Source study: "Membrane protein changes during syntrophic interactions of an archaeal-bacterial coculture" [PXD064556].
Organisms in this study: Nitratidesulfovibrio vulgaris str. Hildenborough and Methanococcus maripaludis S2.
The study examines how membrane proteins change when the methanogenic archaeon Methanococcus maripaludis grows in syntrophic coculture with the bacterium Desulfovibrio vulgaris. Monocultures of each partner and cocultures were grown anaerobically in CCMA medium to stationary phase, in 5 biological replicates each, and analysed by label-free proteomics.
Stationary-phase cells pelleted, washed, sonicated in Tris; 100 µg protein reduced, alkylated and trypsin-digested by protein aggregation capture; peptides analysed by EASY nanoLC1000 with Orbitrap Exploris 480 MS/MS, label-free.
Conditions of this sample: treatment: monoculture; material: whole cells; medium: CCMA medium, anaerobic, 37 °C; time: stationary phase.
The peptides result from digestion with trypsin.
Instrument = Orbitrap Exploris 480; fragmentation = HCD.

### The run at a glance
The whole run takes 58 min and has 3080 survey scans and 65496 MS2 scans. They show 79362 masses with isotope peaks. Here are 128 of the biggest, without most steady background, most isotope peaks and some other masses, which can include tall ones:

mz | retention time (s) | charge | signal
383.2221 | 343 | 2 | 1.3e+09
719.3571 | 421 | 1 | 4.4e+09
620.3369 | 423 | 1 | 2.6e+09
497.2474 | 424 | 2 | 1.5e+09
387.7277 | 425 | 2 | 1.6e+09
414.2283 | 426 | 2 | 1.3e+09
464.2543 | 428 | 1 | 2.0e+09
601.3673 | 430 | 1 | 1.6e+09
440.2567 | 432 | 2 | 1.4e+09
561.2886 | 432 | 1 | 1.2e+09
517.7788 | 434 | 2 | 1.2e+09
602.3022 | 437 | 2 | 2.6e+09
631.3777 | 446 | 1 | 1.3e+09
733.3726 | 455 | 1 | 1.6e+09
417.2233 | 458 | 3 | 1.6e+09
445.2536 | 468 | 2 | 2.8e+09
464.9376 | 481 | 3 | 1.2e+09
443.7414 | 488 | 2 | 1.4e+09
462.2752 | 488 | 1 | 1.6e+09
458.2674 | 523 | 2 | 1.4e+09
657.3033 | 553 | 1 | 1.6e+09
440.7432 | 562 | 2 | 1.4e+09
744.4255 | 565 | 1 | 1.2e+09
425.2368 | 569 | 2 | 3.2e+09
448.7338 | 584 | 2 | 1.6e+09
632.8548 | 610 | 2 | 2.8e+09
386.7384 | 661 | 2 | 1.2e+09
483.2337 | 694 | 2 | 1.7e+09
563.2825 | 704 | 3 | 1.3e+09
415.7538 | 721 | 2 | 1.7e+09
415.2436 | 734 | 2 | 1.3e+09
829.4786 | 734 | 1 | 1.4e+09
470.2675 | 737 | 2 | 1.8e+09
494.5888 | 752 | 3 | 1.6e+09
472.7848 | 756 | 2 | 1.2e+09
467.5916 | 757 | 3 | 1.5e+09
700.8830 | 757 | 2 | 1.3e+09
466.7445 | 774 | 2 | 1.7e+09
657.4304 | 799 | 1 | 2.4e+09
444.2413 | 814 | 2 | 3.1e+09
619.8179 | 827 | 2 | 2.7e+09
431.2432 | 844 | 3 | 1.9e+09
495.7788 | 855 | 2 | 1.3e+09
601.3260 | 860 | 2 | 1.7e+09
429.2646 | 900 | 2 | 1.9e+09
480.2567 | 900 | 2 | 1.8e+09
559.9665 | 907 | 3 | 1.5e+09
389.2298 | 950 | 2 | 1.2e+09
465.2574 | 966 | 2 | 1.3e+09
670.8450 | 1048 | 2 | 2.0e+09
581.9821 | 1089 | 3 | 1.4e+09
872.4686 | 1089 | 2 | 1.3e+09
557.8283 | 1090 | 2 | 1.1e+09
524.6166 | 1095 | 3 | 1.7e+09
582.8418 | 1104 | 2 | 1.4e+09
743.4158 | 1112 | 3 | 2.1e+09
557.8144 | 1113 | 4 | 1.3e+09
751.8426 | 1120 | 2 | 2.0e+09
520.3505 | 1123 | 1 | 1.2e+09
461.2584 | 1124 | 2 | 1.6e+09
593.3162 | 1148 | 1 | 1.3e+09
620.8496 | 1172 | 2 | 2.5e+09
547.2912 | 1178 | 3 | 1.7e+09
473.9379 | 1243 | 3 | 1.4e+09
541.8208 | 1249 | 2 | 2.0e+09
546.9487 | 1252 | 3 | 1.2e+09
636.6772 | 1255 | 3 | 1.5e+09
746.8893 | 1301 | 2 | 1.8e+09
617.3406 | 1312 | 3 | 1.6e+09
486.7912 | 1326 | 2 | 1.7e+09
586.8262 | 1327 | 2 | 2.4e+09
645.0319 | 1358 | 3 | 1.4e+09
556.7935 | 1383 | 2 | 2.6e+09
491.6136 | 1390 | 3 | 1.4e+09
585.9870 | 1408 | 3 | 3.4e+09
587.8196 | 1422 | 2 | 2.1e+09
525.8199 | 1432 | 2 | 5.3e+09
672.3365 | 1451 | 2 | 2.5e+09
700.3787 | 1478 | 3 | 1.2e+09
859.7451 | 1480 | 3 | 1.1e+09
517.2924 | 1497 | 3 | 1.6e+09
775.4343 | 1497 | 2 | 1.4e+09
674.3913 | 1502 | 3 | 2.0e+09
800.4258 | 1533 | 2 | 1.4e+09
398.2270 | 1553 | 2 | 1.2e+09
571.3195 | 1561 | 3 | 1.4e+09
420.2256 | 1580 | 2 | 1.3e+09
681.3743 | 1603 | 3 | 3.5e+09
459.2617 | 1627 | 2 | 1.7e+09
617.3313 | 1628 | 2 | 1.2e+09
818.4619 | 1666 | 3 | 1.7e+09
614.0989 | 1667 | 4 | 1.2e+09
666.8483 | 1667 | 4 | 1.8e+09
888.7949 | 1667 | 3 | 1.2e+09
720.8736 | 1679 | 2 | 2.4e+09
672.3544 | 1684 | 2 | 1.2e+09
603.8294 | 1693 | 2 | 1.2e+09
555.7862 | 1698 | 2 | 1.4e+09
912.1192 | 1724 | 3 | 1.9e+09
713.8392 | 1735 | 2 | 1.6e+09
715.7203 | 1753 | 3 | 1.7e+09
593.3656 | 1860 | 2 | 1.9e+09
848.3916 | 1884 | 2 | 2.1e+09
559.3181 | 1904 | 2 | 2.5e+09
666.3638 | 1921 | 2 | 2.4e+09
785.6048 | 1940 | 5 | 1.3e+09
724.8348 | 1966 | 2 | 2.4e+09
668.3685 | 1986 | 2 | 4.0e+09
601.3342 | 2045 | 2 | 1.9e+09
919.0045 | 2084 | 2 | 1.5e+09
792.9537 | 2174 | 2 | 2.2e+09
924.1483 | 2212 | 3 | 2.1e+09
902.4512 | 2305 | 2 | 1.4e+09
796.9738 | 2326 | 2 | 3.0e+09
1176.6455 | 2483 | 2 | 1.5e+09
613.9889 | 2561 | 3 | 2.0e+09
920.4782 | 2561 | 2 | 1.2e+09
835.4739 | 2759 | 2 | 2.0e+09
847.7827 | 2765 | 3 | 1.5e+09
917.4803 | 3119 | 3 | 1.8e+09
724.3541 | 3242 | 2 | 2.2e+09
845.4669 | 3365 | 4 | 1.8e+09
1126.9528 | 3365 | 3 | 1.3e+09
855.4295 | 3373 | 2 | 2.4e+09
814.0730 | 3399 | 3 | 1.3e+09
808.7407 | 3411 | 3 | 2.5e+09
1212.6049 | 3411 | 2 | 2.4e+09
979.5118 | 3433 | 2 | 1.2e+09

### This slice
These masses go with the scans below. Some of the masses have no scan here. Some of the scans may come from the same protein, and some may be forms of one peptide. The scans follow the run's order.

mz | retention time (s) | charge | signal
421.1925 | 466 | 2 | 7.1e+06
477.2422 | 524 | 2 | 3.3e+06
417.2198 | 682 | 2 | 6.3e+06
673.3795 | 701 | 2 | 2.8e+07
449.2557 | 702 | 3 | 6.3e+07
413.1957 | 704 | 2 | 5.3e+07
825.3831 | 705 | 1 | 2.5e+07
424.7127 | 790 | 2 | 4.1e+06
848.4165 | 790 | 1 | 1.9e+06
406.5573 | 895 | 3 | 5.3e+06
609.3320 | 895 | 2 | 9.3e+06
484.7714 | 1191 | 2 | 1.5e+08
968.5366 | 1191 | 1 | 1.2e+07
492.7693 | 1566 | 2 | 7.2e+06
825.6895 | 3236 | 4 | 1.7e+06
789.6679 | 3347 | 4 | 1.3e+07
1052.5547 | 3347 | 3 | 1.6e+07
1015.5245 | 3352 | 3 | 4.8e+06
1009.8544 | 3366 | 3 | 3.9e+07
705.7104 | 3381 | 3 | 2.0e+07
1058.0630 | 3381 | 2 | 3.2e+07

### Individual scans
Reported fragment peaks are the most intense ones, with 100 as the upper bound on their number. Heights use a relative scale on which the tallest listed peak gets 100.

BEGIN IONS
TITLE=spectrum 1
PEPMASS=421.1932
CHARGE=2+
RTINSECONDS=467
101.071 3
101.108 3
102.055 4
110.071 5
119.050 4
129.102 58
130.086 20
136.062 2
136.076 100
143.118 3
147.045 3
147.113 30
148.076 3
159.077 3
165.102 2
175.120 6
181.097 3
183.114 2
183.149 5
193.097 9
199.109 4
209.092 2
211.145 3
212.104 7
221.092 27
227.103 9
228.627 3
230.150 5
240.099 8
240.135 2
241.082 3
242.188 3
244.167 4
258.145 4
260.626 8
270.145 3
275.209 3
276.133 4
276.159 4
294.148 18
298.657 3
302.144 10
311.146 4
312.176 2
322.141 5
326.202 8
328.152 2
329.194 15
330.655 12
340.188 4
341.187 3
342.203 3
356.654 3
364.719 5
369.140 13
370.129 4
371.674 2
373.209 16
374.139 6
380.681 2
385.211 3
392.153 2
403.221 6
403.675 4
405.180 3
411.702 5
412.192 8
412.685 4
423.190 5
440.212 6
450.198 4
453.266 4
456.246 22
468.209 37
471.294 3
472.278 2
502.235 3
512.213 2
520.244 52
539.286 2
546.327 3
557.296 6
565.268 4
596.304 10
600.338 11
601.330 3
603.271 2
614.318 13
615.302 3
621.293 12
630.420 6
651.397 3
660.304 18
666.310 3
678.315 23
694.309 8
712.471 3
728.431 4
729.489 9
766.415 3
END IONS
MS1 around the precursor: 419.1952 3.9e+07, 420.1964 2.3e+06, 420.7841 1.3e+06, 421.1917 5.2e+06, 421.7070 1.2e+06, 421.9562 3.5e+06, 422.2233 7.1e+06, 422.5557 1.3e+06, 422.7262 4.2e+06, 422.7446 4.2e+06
Peaks accounted for:
147.113 → y1
294.148 → y2
423.190 → y3
520.244 → y4
260.626 → y4 2+
621.293 → y5
311.146 → y5 2+
678.315 → y6
221.092 → b2
322.141 → b3
129.102 → y1-H2O
130.086 → y1-NH3
230.150 → y2-CH4SO
405.180 → y3-H2O
456.246 → y4-CH4SO
502.235 → y4-H2O
228.627 → y4-CH4SO 2+
557.296 → y5-CH4SO
302.144 → y5-H2O 2+
614.318 → y6-CH4SO
660.304 → y6-H2O
330.655 → y6-H2O 2+
193.097 → a2
159.077 → int(GT)
181.097 → int(TP-H2O)
199.109 → int(TP)
209.092 → int(PE-H2O)
227.103 → int(PE)
328.152 → int(TPE)
374.139 → int(PEM(ox))
101.108 → Imm-K
102.055 → Imm-E
136.076 → Imm-Y
Ranked matches: {"YGTPEM(ox)K": "99%"}

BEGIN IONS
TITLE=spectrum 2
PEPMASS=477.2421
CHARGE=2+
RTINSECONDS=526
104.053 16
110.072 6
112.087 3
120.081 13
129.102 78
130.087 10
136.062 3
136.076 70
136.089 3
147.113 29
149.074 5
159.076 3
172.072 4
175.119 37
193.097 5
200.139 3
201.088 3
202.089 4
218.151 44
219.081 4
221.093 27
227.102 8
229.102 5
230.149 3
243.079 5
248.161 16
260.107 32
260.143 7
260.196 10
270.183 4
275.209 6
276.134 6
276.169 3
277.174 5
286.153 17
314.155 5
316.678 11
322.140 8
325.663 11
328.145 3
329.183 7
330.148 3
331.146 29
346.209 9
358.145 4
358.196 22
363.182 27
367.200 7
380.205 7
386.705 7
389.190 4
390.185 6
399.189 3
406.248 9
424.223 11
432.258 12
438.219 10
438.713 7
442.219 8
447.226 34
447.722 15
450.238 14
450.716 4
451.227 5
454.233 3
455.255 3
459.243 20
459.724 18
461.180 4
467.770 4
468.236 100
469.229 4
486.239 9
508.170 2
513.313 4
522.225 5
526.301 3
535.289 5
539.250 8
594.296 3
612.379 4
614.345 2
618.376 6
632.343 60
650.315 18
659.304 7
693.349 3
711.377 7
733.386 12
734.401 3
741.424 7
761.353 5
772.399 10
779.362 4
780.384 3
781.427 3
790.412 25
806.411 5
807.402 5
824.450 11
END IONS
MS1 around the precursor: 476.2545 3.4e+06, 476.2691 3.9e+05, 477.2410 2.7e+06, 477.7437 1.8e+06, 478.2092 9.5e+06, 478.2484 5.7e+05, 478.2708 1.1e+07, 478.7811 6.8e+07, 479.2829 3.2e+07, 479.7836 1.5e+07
Against scan 1, the neutral mass is about 112.10 Da heavier. Recurring here: scan 1's b2, b3 and y1. Shifted by that mass, divided by the ion's charge: that scan's y2 to 406.248 (y3 here), y3 to 535.289 (y4 here), y4 to 632.343 (y5 here), y4 2+ to 316.678 (y5 2+ here), y5 to 733.386 (y6 here).
Peaks accounted for:
147.113 → y1
275.209 → y2
406.248 → y3
535.289 → y4
632.343 → y5
316.678 → y5 2+
733.386 → y6
367.200 → y6 2+
790.412 → y7
221.093 → b2
322.140 → b3
129.102 → y1-H2O
130.087 → y1-NH3
358.196 → y6-H2O 2+
772.399 → y7-H2O
386.705 → y7-H2O 2+
193.097 → a2
468.236 → parent-H2O 2+
358.145 → int(PEM)
486.239 → int(PEMK)
104.053 → Imm-M
136.076 → Imm-Y
Ranked matches: {"YGTPEMKK": "98%"}

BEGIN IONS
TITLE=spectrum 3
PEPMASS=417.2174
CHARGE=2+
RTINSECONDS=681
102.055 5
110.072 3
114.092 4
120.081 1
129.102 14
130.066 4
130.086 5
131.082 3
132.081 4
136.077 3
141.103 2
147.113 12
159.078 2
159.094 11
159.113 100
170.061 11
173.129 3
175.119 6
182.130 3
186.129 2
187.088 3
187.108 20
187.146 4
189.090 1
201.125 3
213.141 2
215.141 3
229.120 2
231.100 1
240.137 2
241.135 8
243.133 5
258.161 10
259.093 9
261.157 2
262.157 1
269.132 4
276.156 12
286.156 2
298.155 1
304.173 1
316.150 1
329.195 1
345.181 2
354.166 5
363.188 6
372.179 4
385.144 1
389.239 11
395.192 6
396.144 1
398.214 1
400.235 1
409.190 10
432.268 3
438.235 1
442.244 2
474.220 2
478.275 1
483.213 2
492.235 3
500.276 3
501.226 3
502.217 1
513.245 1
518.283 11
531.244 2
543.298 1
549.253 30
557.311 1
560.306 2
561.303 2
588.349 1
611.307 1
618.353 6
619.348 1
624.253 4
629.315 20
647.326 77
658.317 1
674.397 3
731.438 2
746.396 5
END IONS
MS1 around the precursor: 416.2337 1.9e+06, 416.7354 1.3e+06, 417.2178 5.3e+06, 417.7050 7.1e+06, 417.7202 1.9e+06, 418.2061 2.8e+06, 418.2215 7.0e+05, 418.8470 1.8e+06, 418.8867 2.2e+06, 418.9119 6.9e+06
Peaks accounted for:
147.113 → y1
276.156 → y2
389.239 → y3
518.283 → y4
647.326 → y5
746.396 → y6
187.108 → b2
316.150 → b3
129.102 → y1-H2O
130.086 → y1-NH3
500.276 → y4-H2O
629.315 → y5-H2O
159.113 → a2
201.125 → int(VE-CO)
215.141 → int(EL-CO)
229.120 → int(VE)
231.100 → int(EE-CO)
243.133 → int(EL)
259.093 → int(EE)
354.166 → int(EEL-H2O)
372.179 → int(EEL)
102.055 → Imm-E
Ranked matches: {"SVEELEK": "50%", "SVEEIEK": "50%"}

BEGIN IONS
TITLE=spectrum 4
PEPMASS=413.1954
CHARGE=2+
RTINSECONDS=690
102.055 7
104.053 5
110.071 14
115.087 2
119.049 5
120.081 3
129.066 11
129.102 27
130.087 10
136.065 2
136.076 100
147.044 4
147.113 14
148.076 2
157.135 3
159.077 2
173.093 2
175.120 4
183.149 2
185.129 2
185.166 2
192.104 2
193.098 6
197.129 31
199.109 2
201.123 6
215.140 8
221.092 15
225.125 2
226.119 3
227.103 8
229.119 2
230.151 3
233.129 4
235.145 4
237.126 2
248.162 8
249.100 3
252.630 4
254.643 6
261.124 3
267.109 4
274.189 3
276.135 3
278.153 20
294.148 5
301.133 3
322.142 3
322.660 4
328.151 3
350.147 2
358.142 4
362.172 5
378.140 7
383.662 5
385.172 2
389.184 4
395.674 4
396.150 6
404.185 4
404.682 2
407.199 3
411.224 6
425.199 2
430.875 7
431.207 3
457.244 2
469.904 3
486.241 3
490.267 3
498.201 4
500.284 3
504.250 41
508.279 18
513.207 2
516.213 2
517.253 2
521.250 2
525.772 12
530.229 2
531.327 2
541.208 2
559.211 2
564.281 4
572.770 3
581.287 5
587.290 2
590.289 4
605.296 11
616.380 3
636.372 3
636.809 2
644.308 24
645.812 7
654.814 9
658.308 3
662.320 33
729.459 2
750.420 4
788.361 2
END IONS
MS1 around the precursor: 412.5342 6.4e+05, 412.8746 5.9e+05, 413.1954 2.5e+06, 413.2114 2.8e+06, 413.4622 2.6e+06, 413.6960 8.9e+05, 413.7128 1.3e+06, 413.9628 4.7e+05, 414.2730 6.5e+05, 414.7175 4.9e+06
Against scan 1, the neutral mass is about 16.00 Da lighter. Recurring here: that scan's b2, b3 and y1. Shifted by that mass, divided by the ion's charge: scan 1's y2 to 278.153, y3 to 407.199, y4 to 504.250, y4 2+ to 252.630, y5 to 605.296.
Peaks accounted for:
147.113 → y1
278.153 → y2
407.199 → y3
504.250 → y4
252.630 → y4 2+
605.296 → y5
662.320 → y6
221.092 → b2
322.142 → b3
129.102 → y1-H2O
130.087 → y1-NH3
261.124 → y2-NH3
389.184 → y3-H2O
486.241 → y4-H2O
587.290 → y5-H2O
644.308 → y6-H2O
322.660 → y6-H2O 2+
530.229 → b5-H2O
193.098 → a2
294.148 → a3
404.185 → parent-H2O 2+
404.682 → parent-NH3 2+
159.077 → int(GT)
199.109 → int(TP)
227.103 → int(PE)
328.151 → int(TPE)
358.142 → int(PEM)
385.172 → int(GTPE)
102.055 → Imm-E
104.053 → Imm-M
136.076 → Imm-Y
Ranked matches: {"YGTPEMK": "99%"}
Further peaks fit a co-eluting peptide: EIVEEHYNKPYTK/4 at m/z 413.21, with y2 248.162, y3 411.224, y4 508.279, y5 636.372, y6 750.420

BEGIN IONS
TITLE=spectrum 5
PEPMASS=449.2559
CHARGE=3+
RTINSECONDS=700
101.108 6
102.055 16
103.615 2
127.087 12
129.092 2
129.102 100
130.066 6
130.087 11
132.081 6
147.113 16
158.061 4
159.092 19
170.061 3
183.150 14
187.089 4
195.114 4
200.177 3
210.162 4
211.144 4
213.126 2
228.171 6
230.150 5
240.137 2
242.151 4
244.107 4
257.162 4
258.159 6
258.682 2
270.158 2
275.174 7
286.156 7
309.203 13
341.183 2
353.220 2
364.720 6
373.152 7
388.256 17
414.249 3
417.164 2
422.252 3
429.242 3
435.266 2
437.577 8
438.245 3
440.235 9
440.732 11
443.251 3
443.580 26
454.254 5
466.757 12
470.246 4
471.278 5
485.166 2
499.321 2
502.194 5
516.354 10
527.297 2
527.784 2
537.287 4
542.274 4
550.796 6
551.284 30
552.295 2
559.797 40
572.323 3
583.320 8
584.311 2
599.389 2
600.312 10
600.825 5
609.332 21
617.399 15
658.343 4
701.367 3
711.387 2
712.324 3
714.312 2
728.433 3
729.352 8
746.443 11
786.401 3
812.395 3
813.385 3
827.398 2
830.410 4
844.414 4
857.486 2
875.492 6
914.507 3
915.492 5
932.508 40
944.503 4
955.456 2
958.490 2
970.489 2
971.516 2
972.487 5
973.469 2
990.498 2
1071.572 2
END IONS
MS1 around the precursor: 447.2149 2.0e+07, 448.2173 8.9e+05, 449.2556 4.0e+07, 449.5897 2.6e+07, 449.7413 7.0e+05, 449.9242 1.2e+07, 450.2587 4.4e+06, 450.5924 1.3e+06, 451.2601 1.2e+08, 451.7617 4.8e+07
Peaks accounted for:
147.113 → y1
275.174 → y2
388.256 → y3
516.354 → y4
258.682 → y4 2+
617.399 → y5
309.203 → y5 2+
746.443 → y6
875.492 → y7
438.245 → y7 2+
932.508 → y8
466.757 → y8 2+
559.797 → y9 2+
609.332 → y10 2+
228.171 → b2
414.249 → b3
471.278 → b4
600.312 → b5
729.352 → b6
830.410 → b7
958.490 → b8
1071.572 → b9
129.102 → y1-H2O
130.087 → y1-NH3
257.162 → y2-H2O
499.321 → y4-NH3
599.389 → y5-H2O
728.433 → y6-H2O
364.720 → y6-H2O 2+
857.486 → y7-H2O
429.242 → y7-H2O 2+
914.507 → y8-H2O
915.492 → y8-NH3
550.796 → y9-H2O 2+
551.284 → y9-NH3 2+
600.825 → y10-NH3 2+
210.162 → b2-H2O
211.144 → b2-NH3
712.324 → b6-NH3
812.395 → b7-H2O
813.385 → b7-NH3
527.297 → b9-H2O 2+
527.784 → b9-NH3 2+
101.108 → a1
200.177 → a2
572.323 → a5
701.367 → a6
443.251 → parent-H2O 3+
443.580 → parent-NH3 3+
230.150 → int(TK)
242.151 → int(LQ)
244.107 → int(WG)
258.159 → int(VW-CO)
286.156 → int(VW)
373.152 → int(WGE)
417.164 → int(GEET)
502.194 → int(WGEE)
102.055 → Imm-E
159.092 → Imm-W
Ranked matches: {"KVWGEETKLQK": "99%"}

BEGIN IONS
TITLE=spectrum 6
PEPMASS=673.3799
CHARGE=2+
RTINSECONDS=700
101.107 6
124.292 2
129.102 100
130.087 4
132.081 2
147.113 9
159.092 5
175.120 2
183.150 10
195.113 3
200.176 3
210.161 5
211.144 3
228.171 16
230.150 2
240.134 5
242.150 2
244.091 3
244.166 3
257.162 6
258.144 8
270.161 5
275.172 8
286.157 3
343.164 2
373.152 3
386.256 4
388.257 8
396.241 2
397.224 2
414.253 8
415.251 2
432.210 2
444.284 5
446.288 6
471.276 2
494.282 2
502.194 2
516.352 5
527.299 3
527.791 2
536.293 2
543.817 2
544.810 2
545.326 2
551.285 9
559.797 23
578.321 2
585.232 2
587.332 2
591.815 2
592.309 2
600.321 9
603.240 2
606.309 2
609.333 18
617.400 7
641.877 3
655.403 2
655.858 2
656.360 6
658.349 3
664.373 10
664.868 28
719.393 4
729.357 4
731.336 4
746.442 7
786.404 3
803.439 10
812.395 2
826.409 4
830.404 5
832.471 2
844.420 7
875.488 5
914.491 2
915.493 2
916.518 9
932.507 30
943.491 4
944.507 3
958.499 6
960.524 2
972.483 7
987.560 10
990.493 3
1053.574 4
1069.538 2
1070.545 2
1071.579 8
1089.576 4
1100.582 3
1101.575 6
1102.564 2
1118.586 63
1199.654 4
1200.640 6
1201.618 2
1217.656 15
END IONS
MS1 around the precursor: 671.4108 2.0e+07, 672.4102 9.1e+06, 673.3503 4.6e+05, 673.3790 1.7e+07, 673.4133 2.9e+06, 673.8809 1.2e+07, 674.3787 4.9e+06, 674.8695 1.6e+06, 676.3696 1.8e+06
The same neutral mass as scan 5, at another charge and at about the same time. Shared peaks include scan 5's y3, y4, y5, y6, y7, y8, y9 2+ and y10 2+.
Peaks accounted for:
147.113 → y1
275.172 → y2
388.257 → y3
516.352 → y4
617.400 → y5
746.442 → y6
875.488 → y7
932.507 → y8
1118.586 → y9
559.797 → y9 2+
1217.656 → y10
609.333 → y10 2+
228.171 → b2
414.253 → b3
471.276 → b4
600.321 → b5
729.357 → b6
830.404 → b7
958.499 → b8
1071.579 → b9
536.293 → b9 2+
1199.654 → b10
129.102 → y1-H2O
130.087 → y1-NH3
257.162 → y2-H2O
258.144 → y2-NH3
914.491 → y8-H2O
915.493 → y8-NH3
1100.582 → y9-H2O
1101.575 → y9-NH3
551.285 → y9-NH3 2+
1200.640 → y10-NH3
210.161 → b2-H2O
211.144 → b2-NH3
396.241 → b3-H2O
397.224 → b3-NH3
812.395 → b7-H2O
1053.574 → b9-H2O
527.299 → b9-H2O 2+
527.791 → b9-NH3 2+
591.815 → b10-NH3 2+
101.107 → a1
200.176 → a2
386.256 → a3
664.373 → parent-H2O 2+
664.868 → parent-NH3 2+
230.150 → int(TK)
242.150 → int(LQ)
286.157 → int(VW)
373.152 → int(WGE)
502.194 → int(WGEE)
159.092 → Imm-W
Ranked matches: {"KVWGEETKLQK": "99%"}

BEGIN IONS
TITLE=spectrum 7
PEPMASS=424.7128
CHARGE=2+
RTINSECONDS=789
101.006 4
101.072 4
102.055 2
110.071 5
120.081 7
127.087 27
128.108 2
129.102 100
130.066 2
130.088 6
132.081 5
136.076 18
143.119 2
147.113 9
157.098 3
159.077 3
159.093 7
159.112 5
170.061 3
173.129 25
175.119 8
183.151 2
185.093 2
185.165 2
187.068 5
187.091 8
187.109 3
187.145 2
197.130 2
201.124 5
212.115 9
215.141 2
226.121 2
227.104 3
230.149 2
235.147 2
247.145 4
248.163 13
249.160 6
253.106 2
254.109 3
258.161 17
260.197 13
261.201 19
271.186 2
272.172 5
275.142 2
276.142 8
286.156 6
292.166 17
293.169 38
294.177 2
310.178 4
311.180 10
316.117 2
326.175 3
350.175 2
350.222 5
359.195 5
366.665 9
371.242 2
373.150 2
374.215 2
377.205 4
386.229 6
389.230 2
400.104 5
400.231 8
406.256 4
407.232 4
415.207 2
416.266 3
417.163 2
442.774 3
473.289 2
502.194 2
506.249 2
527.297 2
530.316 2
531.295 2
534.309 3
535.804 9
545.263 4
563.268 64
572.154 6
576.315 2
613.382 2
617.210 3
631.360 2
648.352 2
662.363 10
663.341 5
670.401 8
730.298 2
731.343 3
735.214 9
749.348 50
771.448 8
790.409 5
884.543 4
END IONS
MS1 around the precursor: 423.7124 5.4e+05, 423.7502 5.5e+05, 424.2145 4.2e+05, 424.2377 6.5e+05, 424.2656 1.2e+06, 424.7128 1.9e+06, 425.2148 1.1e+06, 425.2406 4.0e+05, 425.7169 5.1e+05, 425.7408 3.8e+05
Peaks accounted for:
147.113 → y1
248.163 → y2
377.205 → y3
506.249 → y4
563.268 → y5
749.348 → y6
286.156 → b2
129.102 → y1-H2O
130.088 → y1-NH3
230.149 → y2-H2O
359.195 → y3-H2O
545.263 → y5-H2O
731.343 → y6-H2O
366.665 → y6-NH3 2+
258.161 → a2
316.117 → int(GEE)
373.150 → int(WGE)
417.163 → int(GEET)
502.194 → int(WGEE)
102.055 → Imm-E
159.093 → Imm-W
Ranked matches: {"VWGEETK": "99%"}

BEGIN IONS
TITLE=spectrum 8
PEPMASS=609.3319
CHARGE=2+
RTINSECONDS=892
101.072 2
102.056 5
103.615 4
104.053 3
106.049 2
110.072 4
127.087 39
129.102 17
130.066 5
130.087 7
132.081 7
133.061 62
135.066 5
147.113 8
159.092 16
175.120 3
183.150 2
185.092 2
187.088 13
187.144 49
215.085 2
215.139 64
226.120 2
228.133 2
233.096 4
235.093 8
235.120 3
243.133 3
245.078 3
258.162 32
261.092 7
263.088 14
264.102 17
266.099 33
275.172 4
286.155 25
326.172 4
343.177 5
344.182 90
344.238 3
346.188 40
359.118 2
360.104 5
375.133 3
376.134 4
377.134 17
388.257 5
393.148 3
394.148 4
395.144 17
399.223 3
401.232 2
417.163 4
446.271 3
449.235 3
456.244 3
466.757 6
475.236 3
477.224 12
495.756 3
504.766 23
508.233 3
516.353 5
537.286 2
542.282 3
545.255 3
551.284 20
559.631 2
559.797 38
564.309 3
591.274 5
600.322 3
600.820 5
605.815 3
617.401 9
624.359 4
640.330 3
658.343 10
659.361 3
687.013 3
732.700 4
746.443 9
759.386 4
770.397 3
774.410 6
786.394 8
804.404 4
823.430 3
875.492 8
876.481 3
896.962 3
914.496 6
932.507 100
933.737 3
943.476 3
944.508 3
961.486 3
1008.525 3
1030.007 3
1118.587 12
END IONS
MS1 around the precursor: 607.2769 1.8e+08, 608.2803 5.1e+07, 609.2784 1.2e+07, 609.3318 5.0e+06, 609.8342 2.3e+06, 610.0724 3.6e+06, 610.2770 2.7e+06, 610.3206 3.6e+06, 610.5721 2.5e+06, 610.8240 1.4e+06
Compared with scan 6, the neutral mass is about 128.10 Da lighter. Shared peaks include that scan's y3, y4, y5, y6, y7, y8, y9 and y9 2+. Moved by the same mass: that scan's b3 to 286.155 (b2 here), b4 to 343.177 (b3 here).
Peaks accounted for:
147.113 → y1
275.172 → y2
388.257 → y3
516.353 → y4
617.401 → y5
746.443 → y6
875.492 → y7
932.507 → y8
466.757 → y8 2+
1118.587 → y9
559.797 → y9 2+
286.155 → b2
343.177 → b3
129.102 → y1-H2O
130.087 → y1-NH3
914.496 → y8-H2O
551.284 → y9-NH3 2+
258.162 → a2
600.322 → parent-H2O 2+
600.820 → parent-NH3 2+
417.163 → int(GEET)
101.072 → Imm-Q
102.056 → Imm-E
159.092 → Imm-W
Ranked matches: {"VWGEETKLQK": "99%"}

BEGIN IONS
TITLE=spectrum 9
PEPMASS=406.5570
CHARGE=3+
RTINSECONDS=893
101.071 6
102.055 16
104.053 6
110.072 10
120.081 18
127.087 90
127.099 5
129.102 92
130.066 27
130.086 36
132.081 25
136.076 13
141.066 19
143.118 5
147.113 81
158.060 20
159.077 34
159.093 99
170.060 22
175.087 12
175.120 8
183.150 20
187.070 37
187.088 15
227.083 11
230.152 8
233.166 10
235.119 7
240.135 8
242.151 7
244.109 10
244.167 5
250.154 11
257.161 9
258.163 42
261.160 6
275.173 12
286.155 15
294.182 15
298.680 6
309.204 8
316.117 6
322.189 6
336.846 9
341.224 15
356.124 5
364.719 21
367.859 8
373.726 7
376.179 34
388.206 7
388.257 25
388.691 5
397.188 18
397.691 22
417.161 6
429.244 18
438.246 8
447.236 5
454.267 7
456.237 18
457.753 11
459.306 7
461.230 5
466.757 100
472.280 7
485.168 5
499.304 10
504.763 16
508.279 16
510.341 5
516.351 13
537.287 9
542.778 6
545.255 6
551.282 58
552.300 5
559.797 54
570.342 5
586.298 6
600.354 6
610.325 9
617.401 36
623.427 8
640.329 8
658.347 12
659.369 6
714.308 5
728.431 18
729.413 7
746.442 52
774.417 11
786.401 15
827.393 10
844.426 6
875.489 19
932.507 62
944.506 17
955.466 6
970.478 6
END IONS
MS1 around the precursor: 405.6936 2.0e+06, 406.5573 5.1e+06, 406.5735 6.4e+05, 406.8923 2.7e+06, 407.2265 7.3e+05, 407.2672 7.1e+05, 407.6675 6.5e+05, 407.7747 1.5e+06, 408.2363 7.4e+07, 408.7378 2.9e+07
Same neutral mass as scan 8, at another charge and at about the same time. Shared peaks include that scan's y3, y4, y5, y6, y7, y8, y8 2+ and y9 2+.
Peaks accounted for:
147.113 → y1
275.173 → y2
388.257 → y3
516.351 → y4
617.401 → y5
309.204 → y5 2+
746.442 → y6
373.726 → y6 2+
875.489 → y7
438.246 → y7 2+
932.507 → y8
466.757 → y8 2+
559.797 → y9 2+
286.155 → b2
129.102 → y1-H2O
130.086 → y1-NH3
257.161 → y2-H2O
728.431 → y6-H2O
729.413 → y6-NH3
364.719 → y6-H2O 2+
429.244 → y7-H2O 2+
457.753 → y8-H2O 2+
551.282 → y9-NH3 2+
258.163 → a2
230.152 → int(TK)
242.151 → int(LQ)
244.109 → int(WG)
316.117 → int(GEE)
417.161 → int(GEET)
472.280 → int(ETKL)
101.071 → Imm-Q
102.055 → Imm-E
159.093 → Imm-W
Ranked matches: {"VWGEETKLQK": "99%"}

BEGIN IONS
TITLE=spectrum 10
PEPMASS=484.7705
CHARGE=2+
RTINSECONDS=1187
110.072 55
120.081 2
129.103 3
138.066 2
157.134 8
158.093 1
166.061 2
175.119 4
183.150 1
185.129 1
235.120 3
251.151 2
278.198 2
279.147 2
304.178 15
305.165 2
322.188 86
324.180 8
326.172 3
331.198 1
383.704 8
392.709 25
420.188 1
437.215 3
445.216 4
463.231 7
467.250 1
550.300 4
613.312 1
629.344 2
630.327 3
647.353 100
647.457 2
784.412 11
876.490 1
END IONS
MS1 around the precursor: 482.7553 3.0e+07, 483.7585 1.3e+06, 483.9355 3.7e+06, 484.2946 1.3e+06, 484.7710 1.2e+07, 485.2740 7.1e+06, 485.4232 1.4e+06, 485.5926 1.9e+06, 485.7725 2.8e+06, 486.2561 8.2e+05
Peaks accounted for:
175.119 → y1
437.215 → y3
550.300 → y4
784.412 → y6
392.709 → y6 2+
185.129 → b2
322.188 → b3
647.353 → b6
324.180 → b6 2+
158.093 → y1-NH3
305.165 → y2-NH3
420.188 → y3-NH3
630.327 → y5-NH3
383.704 → y6-H2O 2+
304.178 → b3-H2O
629.344 → b6-H2O
157.134 → a2
235.120 → int(HP)
251.151 → int(IH)
326.172 → int(PID)
463.231 → int(HPID)
110.072 → Imm-H
120.081 → Imm-F
Ranked matches: {"AIHPIDFR": "99%"}

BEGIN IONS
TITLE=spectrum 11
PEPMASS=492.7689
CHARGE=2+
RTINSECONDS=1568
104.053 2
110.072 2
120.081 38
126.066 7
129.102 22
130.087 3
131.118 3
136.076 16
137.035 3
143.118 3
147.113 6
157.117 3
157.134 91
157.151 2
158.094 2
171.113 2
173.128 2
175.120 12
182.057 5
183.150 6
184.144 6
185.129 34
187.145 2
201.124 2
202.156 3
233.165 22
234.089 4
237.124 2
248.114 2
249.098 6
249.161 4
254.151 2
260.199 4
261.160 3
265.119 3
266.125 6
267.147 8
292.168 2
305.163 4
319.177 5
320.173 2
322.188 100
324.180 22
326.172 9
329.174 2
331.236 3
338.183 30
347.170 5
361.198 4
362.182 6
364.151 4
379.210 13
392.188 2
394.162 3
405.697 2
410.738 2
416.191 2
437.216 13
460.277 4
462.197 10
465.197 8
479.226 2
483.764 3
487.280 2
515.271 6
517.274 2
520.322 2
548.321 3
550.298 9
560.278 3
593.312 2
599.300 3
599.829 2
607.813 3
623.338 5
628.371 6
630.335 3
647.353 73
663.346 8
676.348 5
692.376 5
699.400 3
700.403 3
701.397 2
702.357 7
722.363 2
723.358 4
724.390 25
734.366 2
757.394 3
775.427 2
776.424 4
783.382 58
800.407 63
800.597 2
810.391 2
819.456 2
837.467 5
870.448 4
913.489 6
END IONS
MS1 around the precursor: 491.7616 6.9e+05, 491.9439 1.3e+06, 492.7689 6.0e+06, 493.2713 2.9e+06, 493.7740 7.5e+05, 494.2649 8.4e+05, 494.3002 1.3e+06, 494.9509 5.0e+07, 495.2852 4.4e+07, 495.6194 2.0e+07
Peaks accounted for: none made
Ranked matches: no peptide assigned

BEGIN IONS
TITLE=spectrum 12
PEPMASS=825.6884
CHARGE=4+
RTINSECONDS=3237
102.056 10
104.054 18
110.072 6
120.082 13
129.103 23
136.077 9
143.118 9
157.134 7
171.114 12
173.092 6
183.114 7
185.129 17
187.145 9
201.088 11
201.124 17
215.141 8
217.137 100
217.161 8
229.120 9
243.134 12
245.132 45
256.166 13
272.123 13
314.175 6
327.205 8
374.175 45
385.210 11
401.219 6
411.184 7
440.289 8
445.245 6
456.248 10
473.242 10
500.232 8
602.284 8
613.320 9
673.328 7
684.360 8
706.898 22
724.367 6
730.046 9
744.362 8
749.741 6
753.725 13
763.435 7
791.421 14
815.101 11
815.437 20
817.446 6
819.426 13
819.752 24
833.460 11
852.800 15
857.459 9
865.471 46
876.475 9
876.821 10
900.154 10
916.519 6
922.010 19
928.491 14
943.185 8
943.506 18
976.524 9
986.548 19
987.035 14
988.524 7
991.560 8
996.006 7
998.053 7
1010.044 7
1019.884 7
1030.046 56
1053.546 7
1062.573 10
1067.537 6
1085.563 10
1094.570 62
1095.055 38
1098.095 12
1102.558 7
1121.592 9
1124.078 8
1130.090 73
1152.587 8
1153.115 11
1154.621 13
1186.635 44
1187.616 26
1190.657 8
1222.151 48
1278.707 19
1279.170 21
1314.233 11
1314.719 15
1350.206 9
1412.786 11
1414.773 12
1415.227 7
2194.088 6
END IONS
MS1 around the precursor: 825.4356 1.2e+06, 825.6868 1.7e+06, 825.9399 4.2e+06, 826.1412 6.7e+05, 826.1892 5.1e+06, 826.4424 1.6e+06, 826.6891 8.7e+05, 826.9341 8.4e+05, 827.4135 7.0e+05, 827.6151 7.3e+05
Peaks accounted for:
916.519 → y7
1187.616 → y10
1412.786 → y12
706.898 → y12 2+
763.435 → y13 2+
865.471 → y15 2+
922.010 → y16 2+
986.548 → y17 2+
1030.046 → y18 2+
1094.570 → y19 2+
730.046 → y19 3+
1130.090 → y20 2+
753.725 → y20 3+
1186.635 → y21 2+
791.421 → y21 3+
1222.151 → y22 2+
815.101 → y22 3+
1278.707 → y23 2+
852.800 → y23 3+
1314.233 → y24 2+
876.475 → y24 3+
900.154 → y25 3+
943.185 → y26 3+
245.132 → b2
374.175 → b3
473.242 → b4
602.284 → b5
673.328 → b6
744.362 → b7
857.459 → b8
928.491 → b9
1121.592 → b21 2+
129.103 → y1-H2O
998.053 → y18-CH4SO 2+
1062.573 → y19-CH4SO 2+
1085.563 → y19-H2O 2+
1098.095 → y20-CH4SO 2+
217.137 → a2
445.245 → a4
143.118 → int(LG-CO)
157.134 → int(AL-CO)
171.114 → int(LG)
173.092 → int(EA-CO)
185.129 → int(AL)
201.088 → int(EA)
201.124 → int(EV-CO)
215.141 → int(LE-CO)
229.120 → int(EV)
243.134 → int(LE)
256.166 → int(AAL)
272.123 → int(EAA)
327.205 → int(AALA)
385.210 → int(EAAL)
102.056 → Imm-E
104.054 → Imm-M
815.437 → y22 3+ isotope
Ranked matches: {"MLEVEAALALAESELGM(ox)IPKEAAEEINRKK": "99%"}

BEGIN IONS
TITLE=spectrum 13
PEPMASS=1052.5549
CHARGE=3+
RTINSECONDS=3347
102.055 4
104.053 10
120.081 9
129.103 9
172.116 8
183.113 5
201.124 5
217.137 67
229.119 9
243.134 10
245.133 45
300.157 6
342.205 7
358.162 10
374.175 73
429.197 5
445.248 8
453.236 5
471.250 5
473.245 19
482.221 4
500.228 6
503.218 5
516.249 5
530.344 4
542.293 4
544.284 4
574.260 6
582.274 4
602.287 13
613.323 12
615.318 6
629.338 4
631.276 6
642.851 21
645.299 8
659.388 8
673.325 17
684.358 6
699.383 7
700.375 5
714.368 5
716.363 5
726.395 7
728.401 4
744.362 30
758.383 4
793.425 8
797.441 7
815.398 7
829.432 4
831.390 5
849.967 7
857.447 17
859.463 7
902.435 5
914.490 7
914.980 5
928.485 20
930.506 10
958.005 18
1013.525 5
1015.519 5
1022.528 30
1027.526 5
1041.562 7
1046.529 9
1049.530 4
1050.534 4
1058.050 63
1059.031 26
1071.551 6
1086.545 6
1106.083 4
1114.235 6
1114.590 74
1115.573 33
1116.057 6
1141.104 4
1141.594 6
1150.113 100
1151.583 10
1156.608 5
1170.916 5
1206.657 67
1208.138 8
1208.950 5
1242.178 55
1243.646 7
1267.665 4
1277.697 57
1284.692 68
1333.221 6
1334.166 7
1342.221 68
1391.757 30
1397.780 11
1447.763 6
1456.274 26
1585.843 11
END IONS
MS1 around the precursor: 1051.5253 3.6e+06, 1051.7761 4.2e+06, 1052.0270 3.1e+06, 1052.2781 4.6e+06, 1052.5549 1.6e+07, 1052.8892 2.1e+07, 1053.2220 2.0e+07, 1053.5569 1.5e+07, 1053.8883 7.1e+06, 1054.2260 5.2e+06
Relative to scan 12, the neutral mass is about 144.08 Da lighter. Recurring here: scan 12's b2, b3, b4, b5, b6, b7, b8 and b9. Shifted by that mass, divided by the ion's charge: that scan's y15 2+ to 793.425 (y14 2+ here), y16 2+ to 849.967 (y15 2+ here), y17 2+ to 914.490 (y16 2+ here), y18 2+ to 958.005 (y17 2+ here), y19 2+ to 1022.528 (y18 2+ here).
Peaks accounted for:
530.344 → y4
659.388 → y5
859.463 → y7
930.506 → y8
1284.692 → y11
642.851 → y11 2+
1397.780 → y12
1585.843 → y14
793.425 → y14 2+
849.967 → y15 2+
914.490 → y16 2+
958.005 → y17 2+
1022.528 → y18 2+
1058.050 → y19 2+
1114.590 → y20 2+
1150.113 → y21 2+
1206.657 → y22 2+
1242.178 → y23 2+
1277.697 → y24 2+
1342.221 → y25 2+
1391.757 → y26 2+
1456.274 → y27 2+
245.133 → b2
374.175 → b3
473.245 → b4
602.287 → b5
673.325 → b6
744.362 → b7
857.447 → b8
928.485 → b9
1041.562 → b10
129.103 → y1-H2O
1267.665 → y11-NH3
1013.525 → y18-H2O 2+
1049.530 → y19-NH3 2+
1106.083 → y20-NH3 2+
1141.104 → y21-H2O 2+
1141.594 → y21-NH3 2+
1447.763 → y27-NH3 2+
217.137 → a2
445.248 → a4
716.363 → a7
201.124 → int(EV-CO)
229.119 → int(EV)
243.134 → int(LE)
300.157 → int(VEA)
342.205 → int(LEV)
358.162 → int(EVE)
429.197 → int(EVEA)
471.250 → int(LEVE)
102.055 → Imm-E
104.053 → Imm-M
Ranked matches: {"MLEVEAALALAESELGMIPKEAAEEINRK": "99%"}

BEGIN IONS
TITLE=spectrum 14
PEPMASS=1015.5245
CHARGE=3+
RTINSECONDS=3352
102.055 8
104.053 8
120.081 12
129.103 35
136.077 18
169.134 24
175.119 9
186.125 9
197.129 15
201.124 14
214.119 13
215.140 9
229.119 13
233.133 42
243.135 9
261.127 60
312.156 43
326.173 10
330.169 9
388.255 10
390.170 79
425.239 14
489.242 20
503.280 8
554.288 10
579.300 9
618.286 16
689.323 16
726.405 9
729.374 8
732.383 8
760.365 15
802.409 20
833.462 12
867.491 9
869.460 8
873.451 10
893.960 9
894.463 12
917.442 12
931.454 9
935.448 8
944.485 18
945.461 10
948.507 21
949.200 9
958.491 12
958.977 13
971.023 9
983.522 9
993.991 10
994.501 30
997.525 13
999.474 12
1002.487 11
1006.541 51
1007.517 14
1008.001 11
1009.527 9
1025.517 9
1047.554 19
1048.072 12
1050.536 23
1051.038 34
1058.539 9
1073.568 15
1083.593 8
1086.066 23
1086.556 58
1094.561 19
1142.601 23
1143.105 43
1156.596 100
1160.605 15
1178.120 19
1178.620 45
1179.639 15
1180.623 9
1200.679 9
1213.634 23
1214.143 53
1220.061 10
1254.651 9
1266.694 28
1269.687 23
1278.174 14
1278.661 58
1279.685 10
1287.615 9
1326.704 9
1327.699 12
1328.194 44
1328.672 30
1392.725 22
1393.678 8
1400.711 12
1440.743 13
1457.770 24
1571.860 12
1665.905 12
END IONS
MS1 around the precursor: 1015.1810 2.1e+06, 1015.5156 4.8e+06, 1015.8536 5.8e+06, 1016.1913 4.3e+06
Peaks accounted for:
175.119 → y1
802.409 → y7
931.454 → y8
1156.596 → y10
1269.687 → y11
1400.711 → y12
1457.770 → y13
729.374 → y13 2+
893.960 → y16 2+
958.491 → y17 2+
993.991 → y18 2+
1050.536 → y19 2+
1086.066 → y20 2+
1142.601 → y21 2+
1178.120 → y22 2+
1213.634 → y23 2+
1278.174 → y24 2+
1327.699 → y25 2+
261.127 → b2
390.170 → b3
489.242 → b4
618.286 → b5
689.323 → b6
760.365 → b7
873.451 → b8
944.485 → b9
1440.743 → y13-NH3
197.129 → b2-CH4SO
326.173 → b3-CH4SO
554.288 → b5-CH4SO
233.133 → a2
1009.527 → parent-NH3 3+
312.156 → int(SEL-H2O)
330.169 → int(SEL)
102.055 → Imm-E
104.053 → Imm-M
894.463 → y16 2+ isotope
994.501 → y18 2+ isotope
1051.038 → y19 2+ isotope
1143.105 → y21 2+ isotope
1178.620 → y22 2+ isotope
1214.143 → y23 2+ isotope
1328.194 → y25 2+ isotope
Ranked matches: {"M(ox)LEVEAALALAESELGMIPKEAAEEINR at M+1": "99%"}

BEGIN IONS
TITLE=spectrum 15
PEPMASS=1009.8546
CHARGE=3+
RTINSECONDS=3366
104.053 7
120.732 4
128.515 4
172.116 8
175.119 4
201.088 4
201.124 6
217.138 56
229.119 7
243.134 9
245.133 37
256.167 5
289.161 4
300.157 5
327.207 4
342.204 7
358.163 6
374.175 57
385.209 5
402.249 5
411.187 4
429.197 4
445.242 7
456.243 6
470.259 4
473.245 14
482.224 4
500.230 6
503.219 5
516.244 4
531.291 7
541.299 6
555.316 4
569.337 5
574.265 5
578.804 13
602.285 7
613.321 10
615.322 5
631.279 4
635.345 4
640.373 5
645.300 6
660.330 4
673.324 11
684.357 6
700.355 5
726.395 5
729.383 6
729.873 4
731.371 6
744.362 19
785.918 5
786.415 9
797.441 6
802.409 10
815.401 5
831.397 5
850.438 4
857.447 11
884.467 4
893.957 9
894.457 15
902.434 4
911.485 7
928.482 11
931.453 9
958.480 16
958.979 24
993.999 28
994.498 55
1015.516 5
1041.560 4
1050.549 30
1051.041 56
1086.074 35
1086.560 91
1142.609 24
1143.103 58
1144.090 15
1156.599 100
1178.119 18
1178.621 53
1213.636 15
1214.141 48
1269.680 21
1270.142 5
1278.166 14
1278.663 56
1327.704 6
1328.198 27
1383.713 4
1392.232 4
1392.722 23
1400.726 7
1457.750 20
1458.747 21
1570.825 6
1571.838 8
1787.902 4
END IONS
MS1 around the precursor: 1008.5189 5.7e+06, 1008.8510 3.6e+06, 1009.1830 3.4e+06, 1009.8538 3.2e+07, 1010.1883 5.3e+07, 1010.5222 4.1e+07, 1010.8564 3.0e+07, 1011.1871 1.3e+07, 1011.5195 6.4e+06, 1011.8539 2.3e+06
Against scan 13, the neutral mass is about 128.10 Da lighter. The peaks in common include scan 13's b3, b4, b5, b6, b7, b8, b9 and b10. Shifted by that mass: scan 13's y4 to 402.249 (y3 here), y5 to 531.291 (y4 here), y7 to 731.371 (y6 here), y8 to 802.409 (y7 here), y11 to 1156.599 (y10 here).
Peaks accounted for:
175.119 → y1
289.161 → y2
402.249 → y3
531.291 → y4
660.330 → y5
731.371 → y6
802.409 → y7
931.453 → y8
1156.599 → y10
578.804 → y10 2+
1269.680 → y11
635.345 → y11 2+
1400.726 → y12
1457.750 → y13
729.383 → y13 2+
785.918 → y14 2+
850.438 → y15 2+
893.957 → y16 2+
958.480 → y17 2+
993.999 → y18 2+
1050.549 → y19 2+
1142.609 → y21 2+
1178.119 → y22 2+
1213.636 → y23 2+
1278.166 → y24 2+
1327.704 → y25 2+
1392.232 → y26 2+
245.133 → b2
374.175 → b3
473.245 → b4
602.285 → b5
673.324 → b6
744.362 → b7
857.447 → b8
928.482 → b9
1041.560 → b10
1570.825 → b15
1383.713 → y12-NH3
217.138 → a2
201.088 → int(EA)
201.124 → int(EV-CO)
229.119 → int(EV)
243.134 → int(LE)
256.167 → int(AAL)
300.157 → int(VEA)
327.207 → int(AALA)
342.204 → int(LEV)
358.163 → int(EVE)
385.209 → int(EAAL)
429.197 → int(EVEA)
104.053 → Imm-M
786.415 → y14 2+ isotope
894.457 → y16 2+ isotope
958.979 → y17 2+ isotope
994.498 → y18 2+ isotope
1051.041 → y19 2+ isotope
1143.103 → y21 2+ isotope
1458.747 → y13 isotope
1571.838 → b15 isotope
Ranked matches: {"MLEVEAALALAESELGMIPKEAAEEINR": "99%"}

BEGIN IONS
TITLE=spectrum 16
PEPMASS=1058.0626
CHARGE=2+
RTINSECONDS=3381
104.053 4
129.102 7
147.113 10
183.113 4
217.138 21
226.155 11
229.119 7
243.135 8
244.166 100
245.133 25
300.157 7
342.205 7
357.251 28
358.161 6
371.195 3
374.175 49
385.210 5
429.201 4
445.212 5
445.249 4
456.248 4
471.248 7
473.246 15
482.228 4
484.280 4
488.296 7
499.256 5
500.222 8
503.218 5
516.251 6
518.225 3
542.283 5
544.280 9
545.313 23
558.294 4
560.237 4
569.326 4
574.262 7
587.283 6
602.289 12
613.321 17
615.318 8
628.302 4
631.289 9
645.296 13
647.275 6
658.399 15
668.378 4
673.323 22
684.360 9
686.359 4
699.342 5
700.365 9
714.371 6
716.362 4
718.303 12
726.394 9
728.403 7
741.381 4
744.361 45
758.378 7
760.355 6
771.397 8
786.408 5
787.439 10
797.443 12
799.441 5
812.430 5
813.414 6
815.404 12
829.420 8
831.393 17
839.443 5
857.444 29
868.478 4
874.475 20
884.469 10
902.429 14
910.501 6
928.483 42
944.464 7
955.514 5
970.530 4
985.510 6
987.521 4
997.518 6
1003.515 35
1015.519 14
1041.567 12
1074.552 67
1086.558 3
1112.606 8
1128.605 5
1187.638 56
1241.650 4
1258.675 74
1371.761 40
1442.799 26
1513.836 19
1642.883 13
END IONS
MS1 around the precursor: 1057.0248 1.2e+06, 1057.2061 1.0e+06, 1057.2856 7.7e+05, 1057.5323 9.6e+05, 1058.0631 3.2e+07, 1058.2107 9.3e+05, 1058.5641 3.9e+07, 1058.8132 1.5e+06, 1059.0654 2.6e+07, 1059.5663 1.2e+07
Compared with scan 15, this peptide measures about 912.43 Da lighter. Shared peaks include scan 15's b3, b4, b5, b6, b7, b8, b9 and b10. Shifted by that mass: scan 15's y10 to 244.166 (y2 here), y11 to 357.251 (y3 here), y12 to 488.296 (y4 here), y13 to 545.313 (y5 here).
Peaks accounted for:
147.113 → y1
244.166 → y2
357.251 → y3
488.296 → y4
545.313 → y5
658.399 → y6
787.439 → y7
874.475 → y8
1003.515 → y9
1074.552 → y10
1187.638 → y11
1258.675 → y12
1371.761 → y13
1442.799 → y14
1513.836 → y15
1642.883 → y16
245.133 → b2
374.175 → b3
473.246 → b4
602.289 → b5
673.323 → b6
744.361 → b7
857.444 → b8
928.483 → b9
1041.567 → b10
1112.606 → b11
1241.650 → b12
129.102 → y1-H2O
226.155 → y2-H2O
985.510 → y9-H2O
839.443 → b8-H2O
217.138 → a2
445.249 → a4
716.362 → a7
229.119 → int(EV)
243.135 → int(LE)
300.157 → int(VEA)
342.205 → int(LEV)
358.161 → int(EVE)
371.195 → int(VEAA)
385.210 → int(EAAL)
429.201 → int(EVEA)
471.248 → int(LEVE)
104.053 → Imm-M
Ranked matches: {"MLEVEAALALAESELGMIPK": "99%"}

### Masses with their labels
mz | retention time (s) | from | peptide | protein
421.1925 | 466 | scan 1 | YGTPEM(ox)K | purB
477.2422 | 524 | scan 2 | YGTPEMKK | purB
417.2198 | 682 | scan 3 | SVEELEK (I or L uncertain) | a variant or close relative of purB
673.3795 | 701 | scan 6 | KVWGEETKLQK | purB
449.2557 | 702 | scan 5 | KVWGEETKLQK | purB
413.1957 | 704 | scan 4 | YGTPEMK | purB
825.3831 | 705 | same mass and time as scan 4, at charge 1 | YGTPEMK | purB
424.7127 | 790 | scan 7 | VWGEETK | purB
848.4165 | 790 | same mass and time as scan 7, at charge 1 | VWGEETK | purB
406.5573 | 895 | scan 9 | VWGEETKLQK | purB
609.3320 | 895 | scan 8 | VWGEETKLQK | purB
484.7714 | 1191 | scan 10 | AIHPIDFR | purB
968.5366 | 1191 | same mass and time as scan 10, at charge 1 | AIHPIDFR | purB
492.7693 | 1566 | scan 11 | no label | -
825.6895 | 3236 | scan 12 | MLEVEAALALAESELGM(ox)IPKEAAEEINRKK | purB
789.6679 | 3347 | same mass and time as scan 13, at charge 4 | MLEVEAALALAESELGMIPKEAAEEINRK | purB
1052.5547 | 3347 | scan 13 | MLEVEAALALAESELGMIPKEAAEEINRK | purB
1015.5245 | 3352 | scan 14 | M(ox)LEVEAALALAESELGMIPKEAAEEINR at M+1 | purB
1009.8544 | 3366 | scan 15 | MLEVEAALALAESELGMIPKEAAEEINR | purB
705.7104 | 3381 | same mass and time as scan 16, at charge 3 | MLEVEAALALAESELGMIPK | purB
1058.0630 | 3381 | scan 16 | MLEVEAALALAESELGMIPK | purB

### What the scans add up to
- Scans 1, 2, 3, 4, 5, 6, 7, 8, 9, 10, 12, 13, 14, 15 and 16: 11 peptides of Adenylosuccinate lyase (purB, Q6LYM0) or of its close relatives.